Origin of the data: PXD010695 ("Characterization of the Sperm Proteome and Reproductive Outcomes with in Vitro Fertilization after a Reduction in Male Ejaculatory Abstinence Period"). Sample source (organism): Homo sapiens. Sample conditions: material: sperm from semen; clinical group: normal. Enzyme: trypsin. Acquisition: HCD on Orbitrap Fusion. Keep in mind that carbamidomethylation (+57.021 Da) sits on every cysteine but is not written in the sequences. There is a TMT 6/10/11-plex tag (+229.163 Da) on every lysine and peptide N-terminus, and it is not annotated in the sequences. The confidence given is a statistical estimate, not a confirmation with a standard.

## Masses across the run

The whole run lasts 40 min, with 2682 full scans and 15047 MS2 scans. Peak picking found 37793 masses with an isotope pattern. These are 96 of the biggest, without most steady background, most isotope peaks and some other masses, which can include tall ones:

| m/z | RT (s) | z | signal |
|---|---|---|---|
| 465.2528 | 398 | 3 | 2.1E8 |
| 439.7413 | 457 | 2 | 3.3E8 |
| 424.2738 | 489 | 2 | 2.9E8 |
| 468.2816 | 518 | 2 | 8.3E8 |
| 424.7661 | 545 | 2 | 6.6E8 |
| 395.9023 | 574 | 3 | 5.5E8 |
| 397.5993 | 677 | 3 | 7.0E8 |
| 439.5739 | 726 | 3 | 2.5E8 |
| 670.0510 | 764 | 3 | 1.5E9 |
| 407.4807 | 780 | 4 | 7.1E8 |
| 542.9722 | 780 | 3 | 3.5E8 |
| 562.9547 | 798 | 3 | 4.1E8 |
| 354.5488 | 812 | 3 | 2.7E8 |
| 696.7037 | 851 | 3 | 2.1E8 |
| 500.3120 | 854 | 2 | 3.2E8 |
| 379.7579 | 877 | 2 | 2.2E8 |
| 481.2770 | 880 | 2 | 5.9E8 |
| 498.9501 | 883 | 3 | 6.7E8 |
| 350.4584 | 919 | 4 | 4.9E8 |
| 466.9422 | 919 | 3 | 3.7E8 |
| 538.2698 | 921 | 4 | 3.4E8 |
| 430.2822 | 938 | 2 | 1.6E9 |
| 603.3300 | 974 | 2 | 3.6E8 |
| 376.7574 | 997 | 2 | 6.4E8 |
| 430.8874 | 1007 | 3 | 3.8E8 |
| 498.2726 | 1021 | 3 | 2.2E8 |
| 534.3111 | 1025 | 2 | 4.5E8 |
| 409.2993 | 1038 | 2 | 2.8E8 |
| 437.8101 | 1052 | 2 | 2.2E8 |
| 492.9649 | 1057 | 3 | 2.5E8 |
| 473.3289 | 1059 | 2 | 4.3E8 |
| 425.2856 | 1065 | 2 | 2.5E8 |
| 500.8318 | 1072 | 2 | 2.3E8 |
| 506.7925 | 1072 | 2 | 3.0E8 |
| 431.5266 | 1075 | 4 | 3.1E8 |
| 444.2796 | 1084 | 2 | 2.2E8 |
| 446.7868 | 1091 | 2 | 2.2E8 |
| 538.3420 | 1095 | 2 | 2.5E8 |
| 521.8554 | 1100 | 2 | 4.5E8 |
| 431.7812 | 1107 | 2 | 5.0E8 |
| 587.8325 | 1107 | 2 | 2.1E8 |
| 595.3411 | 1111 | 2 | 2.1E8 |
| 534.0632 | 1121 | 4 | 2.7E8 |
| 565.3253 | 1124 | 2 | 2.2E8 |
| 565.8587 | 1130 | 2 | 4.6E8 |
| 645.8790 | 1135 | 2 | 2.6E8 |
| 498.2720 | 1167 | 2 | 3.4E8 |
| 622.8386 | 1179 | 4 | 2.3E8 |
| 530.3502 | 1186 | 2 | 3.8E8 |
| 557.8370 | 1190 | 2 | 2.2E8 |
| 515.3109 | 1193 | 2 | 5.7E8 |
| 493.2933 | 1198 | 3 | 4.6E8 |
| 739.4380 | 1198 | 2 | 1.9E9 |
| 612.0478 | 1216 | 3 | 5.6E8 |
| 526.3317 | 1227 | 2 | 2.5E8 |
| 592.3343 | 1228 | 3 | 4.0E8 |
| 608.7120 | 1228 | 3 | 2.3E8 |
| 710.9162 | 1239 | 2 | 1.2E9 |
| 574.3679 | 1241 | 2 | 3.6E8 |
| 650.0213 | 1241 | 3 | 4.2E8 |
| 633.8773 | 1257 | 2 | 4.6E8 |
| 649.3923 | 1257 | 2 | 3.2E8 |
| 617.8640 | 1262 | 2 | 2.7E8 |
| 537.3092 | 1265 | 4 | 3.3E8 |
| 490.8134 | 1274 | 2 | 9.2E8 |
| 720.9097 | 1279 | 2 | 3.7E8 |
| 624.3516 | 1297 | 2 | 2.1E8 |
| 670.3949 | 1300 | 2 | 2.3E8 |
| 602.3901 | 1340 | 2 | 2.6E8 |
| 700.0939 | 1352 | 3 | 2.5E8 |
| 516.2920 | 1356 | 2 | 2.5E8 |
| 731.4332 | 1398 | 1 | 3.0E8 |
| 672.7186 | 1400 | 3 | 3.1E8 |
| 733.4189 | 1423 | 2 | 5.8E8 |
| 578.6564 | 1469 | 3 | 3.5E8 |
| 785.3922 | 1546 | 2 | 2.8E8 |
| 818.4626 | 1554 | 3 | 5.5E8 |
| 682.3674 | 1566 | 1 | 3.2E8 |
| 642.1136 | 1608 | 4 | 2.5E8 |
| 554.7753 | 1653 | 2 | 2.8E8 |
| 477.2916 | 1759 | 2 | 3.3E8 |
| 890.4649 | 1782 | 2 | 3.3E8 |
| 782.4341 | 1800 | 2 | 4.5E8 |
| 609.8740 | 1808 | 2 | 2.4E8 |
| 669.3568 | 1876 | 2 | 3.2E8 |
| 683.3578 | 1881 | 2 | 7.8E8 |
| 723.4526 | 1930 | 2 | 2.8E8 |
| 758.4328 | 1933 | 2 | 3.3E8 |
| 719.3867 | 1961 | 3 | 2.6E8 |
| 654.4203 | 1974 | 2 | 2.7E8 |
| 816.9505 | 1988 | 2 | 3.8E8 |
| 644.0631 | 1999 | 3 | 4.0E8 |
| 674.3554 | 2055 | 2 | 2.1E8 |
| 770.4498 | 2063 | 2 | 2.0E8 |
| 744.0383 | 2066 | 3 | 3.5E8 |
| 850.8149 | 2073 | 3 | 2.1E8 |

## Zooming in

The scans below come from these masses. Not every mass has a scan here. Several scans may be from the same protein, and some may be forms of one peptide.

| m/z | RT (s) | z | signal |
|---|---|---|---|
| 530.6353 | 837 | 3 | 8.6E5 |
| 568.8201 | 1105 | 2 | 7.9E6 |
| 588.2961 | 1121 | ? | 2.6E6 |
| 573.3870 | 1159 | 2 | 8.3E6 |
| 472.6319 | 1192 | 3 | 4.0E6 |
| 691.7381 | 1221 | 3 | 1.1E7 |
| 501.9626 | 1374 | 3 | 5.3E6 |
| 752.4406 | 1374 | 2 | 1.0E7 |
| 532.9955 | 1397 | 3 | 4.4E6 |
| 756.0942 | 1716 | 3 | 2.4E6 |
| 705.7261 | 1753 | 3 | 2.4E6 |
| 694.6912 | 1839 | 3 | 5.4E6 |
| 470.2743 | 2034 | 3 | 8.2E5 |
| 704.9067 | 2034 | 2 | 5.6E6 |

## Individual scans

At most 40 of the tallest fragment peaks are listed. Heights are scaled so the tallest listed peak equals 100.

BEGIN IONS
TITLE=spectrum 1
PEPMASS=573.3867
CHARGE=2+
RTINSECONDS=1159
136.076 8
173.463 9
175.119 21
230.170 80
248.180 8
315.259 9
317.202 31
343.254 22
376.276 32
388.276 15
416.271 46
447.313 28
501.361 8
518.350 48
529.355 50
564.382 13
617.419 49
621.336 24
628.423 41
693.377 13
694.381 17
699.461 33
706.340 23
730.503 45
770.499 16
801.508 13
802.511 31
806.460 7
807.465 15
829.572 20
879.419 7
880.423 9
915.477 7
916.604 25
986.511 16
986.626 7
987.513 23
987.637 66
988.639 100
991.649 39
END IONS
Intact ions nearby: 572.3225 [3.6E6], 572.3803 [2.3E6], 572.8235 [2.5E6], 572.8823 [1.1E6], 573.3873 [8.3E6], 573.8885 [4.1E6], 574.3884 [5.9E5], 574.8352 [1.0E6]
Proposed peptide: SVIVAAK - 99%
From: Lipopolysaccharide-responsive and beige-like anchor protein (LRBA, P50851)
Fragment annotation:
230.170 intact tag
529.355 b3
617.419 y4
518.350 y3
416.271 b2
730.503 y5
628.423 b4
699.461 b5
376.276 y1
317.202 b1
447.313 y2
829.572 y6
770.499 b6
388.276 a2
564.382 precursor-18^2+
501.361 a3

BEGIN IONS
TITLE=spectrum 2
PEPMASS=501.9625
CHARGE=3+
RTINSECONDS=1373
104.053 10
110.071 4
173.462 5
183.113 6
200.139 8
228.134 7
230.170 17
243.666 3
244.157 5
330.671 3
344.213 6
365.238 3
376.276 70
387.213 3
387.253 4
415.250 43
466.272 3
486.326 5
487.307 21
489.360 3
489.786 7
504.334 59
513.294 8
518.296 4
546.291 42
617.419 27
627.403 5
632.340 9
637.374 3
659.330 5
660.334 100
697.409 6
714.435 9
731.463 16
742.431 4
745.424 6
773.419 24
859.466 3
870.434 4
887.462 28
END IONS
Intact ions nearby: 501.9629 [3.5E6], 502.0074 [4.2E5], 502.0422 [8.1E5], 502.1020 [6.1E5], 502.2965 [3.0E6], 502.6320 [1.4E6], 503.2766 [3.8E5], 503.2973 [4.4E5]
Proposed peptide: NAMNLNLQK - 99%
From: Ciliary microtubule inner protein 4 (CIMIP4, O43247)
Fragment annotation:
660.334 b4
376.276 y1
504.334 y2
415.250 b2
546.291 b3
887.462 b6
617.419 y3
773.419 b5
487.307 y2-17
230.170 intact tag
731.463 y4
104.053 imm(M)
714.435 y4-17
632.340 a4
200.139 internal-NL-28
228.134 internal-NL
344.213 b1
745.424 a5
486.326 y2-18
244.157 y2-17^2+
387.253 a2
870.434 b6-17
518.296 a3
859.466 a6

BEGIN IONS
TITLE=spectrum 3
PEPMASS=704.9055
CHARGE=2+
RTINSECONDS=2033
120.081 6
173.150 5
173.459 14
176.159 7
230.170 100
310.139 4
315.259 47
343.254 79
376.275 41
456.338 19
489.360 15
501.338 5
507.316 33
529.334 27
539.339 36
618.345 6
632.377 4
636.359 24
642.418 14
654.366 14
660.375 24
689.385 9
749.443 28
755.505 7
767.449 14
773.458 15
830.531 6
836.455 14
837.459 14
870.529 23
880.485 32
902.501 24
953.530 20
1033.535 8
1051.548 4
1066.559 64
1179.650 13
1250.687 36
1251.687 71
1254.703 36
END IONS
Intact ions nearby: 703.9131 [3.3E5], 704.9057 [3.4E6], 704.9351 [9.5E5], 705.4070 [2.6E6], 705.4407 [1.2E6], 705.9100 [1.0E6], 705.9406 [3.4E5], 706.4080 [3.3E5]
Proposed peptide: IWMLEMK - 99%
From: Zinc finger ZZ-type and EF-hand domain-containing protein 1 (ZZEF1, O43149)
Fragment annotation:
230.170 intact tag
343.254 b1
1066.559 y6
315.259 a1
376.275 y1
507.316 y2
880.485 y5
749.443 y4
529.334 b2
636.359 y3
902.501 b5
660.375 b3
773.458 b4
1033.535 b6
618.345 y3-18
501.338 a2
632.377 a3

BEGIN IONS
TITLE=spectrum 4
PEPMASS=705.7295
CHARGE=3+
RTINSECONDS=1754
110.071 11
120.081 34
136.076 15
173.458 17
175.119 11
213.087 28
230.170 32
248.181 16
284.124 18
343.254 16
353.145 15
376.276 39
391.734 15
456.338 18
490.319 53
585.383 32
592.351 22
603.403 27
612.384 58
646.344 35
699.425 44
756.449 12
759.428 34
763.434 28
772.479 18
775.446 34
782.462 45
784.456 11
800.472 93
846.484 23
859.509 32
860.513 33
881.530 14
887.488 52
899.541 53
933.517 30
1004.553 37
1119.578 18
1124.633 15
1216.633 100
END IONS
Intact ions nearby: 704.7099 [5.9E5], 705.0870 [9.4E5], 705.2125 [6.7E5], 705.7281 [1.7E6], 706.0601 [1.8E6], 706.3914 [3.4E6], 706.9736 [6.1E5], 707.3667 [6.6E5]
Proposed peptide: ILENTVPDASAYPVLQR - 99%
From: Rho guanine nucleotide exchange factor 37 (ARHGEF37, A1IGU5)
Fragment annotation:
1216.633 y11
800.472 b5
612.384 y5
899.541 b6
782.462 b5-18
699.425 b4
1004.553 y9
775.446 y6
230.170 intact tag
585.383 b3
933.517 y8
213.087 internal-PD
846.484 y7
456.338 b2
1119.578 y10
284.124 internal-PDA
772.479 a5
343.254 b1
136.076 imm(Y)
881.530 b6-18
175.119 y1

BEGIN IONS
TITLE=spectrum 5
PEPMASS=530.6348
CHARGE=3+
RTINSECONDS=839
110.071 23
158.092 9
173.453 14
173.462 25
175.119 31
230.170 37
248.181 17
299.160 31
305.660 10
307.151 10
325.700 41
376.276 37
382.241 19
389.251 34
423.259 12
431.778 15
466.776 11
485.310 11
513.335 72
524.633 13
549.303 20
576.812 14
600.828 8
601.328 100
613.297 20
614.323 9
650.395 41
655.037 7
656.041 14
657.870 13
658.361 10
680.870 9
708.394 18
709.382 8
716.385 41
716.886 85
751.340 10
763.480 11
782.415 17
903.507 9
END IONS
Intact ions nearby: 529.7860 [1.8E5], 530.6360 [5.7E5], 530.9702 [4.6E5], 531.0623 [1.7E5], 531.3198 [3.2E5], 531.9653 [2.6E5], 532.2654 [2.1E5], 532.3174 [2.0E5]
Proposed peptide: EKESPGDLTR - 95%
From: Zinc finger ZZ-type and EF-hand domain-containing protein 1 (ZZEF1, O43149)
Fragment annotation:
601.328 b7^2+
230.170 intact tag
389.251 y3
175.119 y1
708.394 b9^2+
524.633 precursor-18^3+
657.870 b8^2+
423.259 b3^2+
466.776 b4^2+
158.092 y1-17

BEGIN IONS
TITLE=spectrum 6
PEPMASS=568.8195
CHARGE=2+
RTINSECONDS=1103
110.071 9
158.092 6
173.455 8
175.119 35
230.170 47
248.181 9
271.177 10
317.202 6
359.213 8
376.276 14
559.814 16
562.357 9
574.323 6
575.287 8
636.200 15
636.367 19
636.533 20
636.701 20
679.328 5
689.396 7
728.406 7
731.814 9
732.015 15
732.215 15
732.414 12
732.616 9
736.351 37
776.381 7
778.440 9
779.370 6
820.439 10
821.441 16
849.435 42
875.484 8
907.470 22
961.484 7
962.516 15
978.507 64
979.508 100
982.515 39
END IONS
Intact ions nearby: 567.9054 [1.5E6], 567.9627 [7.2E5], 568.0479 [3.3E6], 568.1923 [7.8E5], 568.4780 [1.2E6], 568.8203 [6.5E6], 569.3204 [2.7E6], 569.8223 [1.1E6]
Proposed peptide: SMSSGGILR - 99%
From: Lipopolysaccharide-responsive and beige-like anchor protein (LRBA, P50851)
Fragment annotation:
230.170 intact tag
849.435 b7
736.351 b6
175.119 y1
559.814 precursor-18^2+
821.441 a7
962.516 b8
271.177 y2-17
820.439 y8
689.396 y7
317.202 b1
158.092 y1-17
679.328 b5

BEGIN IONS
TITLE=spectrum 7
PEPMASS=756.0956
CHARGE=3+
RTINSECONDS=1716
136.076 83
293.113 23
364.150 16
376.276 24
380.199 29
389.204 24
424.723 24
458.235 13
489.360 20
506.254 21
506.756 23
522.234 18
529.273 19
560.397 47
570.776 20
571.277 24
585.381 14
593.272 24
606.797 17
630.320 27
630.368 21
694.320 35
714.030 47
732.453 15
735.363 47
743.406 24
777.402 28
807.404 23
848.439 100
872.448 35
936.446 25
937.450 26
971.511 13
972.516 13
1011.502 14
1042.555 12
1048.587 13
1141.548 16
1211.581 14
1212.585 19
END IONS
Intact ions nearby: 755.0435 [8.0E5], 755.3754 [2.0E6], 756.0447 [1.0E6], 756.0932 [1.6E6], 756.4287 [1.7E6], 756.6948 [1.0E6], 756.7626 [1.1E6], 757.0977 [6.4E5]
Proposed peptide: EIIFTSGATESNNIAIK - 90%
From: Cysteine desulfurase (NFS1, Q9Y697)
Fragment annotation:
560.397 y3
376.276 y1
489.360 y2
732.453 b4
585.381 b3
1048.587 b8

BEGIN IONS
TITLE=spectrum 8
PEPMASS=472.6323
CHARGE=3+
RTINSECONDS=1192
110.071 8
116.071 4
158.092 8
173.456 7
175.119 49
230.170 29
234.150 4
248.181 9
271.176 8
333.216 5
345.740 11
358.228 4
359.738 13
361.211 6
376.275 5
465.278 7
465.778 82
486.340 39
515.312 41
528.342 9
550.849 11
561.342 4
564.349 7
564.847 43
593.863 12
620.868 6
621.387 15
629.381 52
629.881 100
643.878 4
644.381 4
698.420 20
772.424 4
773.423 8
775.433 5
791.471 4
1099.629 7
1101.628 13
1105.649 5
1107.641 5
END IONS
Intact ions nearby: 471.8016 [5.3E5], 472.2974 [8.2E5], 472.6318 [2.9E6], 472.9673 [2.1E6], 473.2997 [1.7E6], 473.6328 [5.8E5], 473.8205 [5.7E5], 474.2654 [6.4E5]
Proposed peptide: MKPDVVLR - 99%
From: Zinc finger ZZ-type and EF-hand domain-containing protein 1 (ZZEF1, O43149)
Fragment annotation:
465.778 b4^2+
175.119 y1
564.847 b6^2+
515.312 b5^2+
486.340 y4
230.170 intact tag
698.420 y6
621.387 b7^2+
359.738 b2^2+
528.342 y7^2+
271.176 y2-17
158.092 y1-17
361.211 b1
333.216 a1

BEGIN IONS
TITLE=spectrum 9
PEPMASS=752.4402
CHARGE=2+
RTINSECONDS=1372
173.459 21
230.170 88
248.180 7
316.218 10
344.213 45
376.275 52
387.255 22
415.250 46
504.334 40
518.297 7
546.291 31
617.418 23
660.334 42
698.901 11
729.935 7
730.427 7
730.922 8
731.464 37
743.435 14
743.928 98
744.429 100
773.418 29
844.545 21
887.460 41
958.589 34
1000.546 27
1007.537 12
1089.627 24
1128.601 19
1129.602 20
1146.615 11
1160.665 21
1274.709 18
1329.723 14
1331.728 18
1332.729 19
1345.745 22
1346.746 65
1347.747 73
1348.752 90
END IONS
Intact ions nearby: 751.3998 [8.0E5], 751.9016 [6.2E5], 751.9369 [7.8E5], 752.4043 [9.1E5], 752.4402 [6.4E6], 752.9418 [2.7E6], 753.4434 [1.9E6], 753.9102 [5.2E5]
Same neutral mass as scan 2, in a different charge state and at about the same time. Recurring here: that scan's b3, b4, b5, b6, y1, y2, y3 and y4.
Proposed peptide: NAMNLNLQK - 99%
From: Ciliary microtubule inner protein 4 (CIMIP4, O43247)
Fragment annotation:
744.429 precursor-17^2+ 13C
743.928 precursor-17^2+
230.170 intact tag
376.275 y1
415.250 b2
344.213 b1
660.334 b4
887.460 b6
504.334 y2
731.464 y4
958.589 y6
546.291 b3
773.418 b5
1000.546 b7
1089.627 y7
617.418 y3
387.255 a2
1160.665 y8
844.545 y5
1129.602 b8 13C
1128.601 b8
743.435 precursor-18^2+
316.218 a1
518.297 a3

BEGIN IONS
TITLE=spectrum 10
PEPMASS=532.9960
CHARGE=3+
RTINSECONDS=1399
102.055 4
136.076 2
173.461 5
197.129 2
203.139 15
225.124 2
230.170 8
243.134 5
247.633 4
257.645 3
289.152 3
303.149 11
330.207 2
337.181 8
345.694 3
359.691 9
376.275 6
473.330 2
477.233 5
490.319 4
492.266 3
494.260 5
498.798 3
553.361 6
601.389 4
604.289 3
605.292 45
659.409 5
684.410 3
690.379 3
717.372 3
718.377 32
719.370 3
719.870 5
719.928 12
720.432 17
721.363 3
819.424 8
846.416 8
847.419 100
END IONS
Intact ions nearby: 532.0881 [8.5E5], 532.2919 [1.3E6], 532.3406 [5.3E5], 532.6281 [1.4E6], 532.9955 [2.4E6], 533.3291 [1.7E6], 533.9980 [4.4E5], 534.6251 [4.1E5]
Proposed peptide: FDFKPQK - 85%
From: Lipopolysaccharide-responsive and beige-like anchor protein (LRBA, P50851)
Fragment annotation:
230.170 intact tag
553.361 y5^2+
376.275 y1
601.389 y3
492.266 b2
498.798 b4^2+

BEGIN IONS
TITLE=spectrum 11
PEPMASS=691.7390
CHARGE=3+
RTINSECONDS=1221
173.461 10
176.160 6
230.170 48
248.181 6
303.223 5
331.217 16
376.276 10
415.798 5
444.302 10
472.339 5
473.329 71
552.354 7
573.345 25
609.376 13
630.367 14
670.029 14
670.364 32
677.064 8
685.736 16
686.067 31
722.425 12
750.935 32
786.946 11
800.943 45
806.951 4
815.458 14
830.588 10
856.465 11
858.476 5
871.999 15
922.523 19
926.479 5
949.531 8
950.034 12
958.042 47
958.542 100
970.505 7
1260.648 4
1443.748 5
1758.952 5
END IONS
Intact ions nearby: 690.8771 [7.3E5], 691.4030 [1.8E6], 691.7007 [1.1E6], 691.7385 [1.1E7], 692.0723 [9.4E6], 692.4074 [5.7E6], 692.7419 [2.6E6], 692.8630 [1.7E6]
Proposed peptide: TLEGPENCLKPK - 99%
From: Lipopolysaccharide-responsive and beige-like anchor protein (LRBA, P50851)
Fragment annotation:
473.329 y2
230.170 intact tag
800.943 b10^2+
750.935 y9^2+
686.067 precursor-17^3+
573.345 b3
685.736 precursor-18^3+
331.217 b1
871.999 y11^2+
815.458 y10^2+
630.367 b4
609.376 y6^2+
722.425 y8^2+
856.465 b6
830.588 y3
376.276 y1
444.302 b2
552.354 y5^2+
970.505 b7
472.339 y4^2+
303.223 a1
415.798 y3^2+
806.951 y10-17^2+

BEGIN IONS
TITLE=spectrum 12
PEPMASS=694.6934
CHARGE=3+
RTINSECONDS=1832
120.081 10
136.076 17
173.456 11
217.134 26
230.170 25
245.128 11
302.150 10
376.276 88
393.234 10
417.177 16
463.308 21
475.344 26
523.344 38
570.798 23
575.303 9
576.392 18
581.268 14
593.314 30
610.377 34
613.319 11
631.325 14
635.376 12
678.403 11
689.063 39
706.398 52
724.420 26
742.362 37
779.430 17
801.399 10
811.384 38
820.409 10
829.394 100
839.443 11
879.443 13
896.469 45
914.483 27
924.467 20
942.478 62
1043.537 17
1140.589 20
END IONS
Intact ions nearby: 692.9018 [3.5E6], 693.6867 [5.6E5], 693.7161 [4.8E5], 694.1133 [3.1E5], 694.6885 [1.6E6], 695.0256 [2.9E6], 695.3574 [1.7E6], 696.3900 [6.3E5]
Proposed peptide: YYGESLPFGDNSFK - 99%
From: Lysosomal Pro-X carboxypeptidase (PRCP, P42785)
Fragment annotation:
829.394 b5
376.276 y1
942.478 b6
896.469 y6
811.384 b5-18
523.344 y2
742.362 b4
610.377 y3
914.483 a6
217.134 internal-PF-28
724.420 y4
230.170 intact tag
570.798 y8^2+
1140.589 y8
924.467 b6-18
136.076 imm(Y)
1043.537 y7
417.177 internal-PFGD
879.443 y6-17
613.319 b3
839.443 y5
245.128 internal-PF
120.081 imm(F)
302.150 internal-PFG
393.234 b1
801.399 a5

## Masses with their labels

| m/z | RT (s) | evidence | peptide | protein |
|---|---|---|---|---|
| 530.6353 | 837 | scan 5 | EKESPGDLTR | ZZEF1 |
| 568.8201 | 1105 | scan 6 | SMSSGGILR | LRBA |
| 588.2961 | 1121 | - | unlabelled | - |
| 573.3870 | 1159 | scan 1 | SVIVAAK | LRBA |
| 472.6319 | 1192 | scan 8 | MKPDVVLR | ZZEF1 |
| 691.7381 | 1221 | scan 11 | TLEGPENCLKPK | LRBA |
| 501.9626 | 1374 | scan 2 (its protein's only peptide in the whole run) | NAMNLNLQK | CIMIP4 (rests on one peptide) |
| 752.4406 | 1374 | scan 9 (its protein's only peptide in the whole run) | NAMNLNLQK | CIMIP4 (rests on one peptide) |
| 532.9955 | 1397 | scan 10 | FDFKPQK | LRBA |
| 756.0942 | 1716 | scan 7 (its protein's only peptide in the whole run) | EIIFTSGATESNNIAIK | NFS1 (rests on one peptide) |
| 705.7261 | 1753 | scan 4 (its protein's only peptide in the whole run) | ILENTVPDASAYPVLQR | ARHGEF37 (rests on one peptide) |
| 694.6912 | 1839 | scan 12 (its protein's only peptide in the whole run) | YYGESLPFGDNSFK | PRCP (rests on one peptide) |
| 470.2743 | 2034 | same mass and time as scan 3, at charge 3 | IWMLEMK | ZZEF1 |
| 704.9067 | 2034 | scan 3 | IWMLEMK | ZZEF1 |

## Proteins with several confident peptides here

- Scans 1, 6, 10 and 11: 4 peptides of Lipopolysaccharide-responsive and beige-like anchor protein (LRBA, P50851). These scans cover residues 292-298, 1433-1441, 1725-1731 and 2733-2744 of its 2863 residues.
- Scans 3, 5 and 8: 3 peptides of Zinc finger ZZ-type and EF-hand domain-containing protein 1 (ZZEF1, O43149). These scans cover residues 230-239, 292-299 and 1383-1389 of its 2961 residues.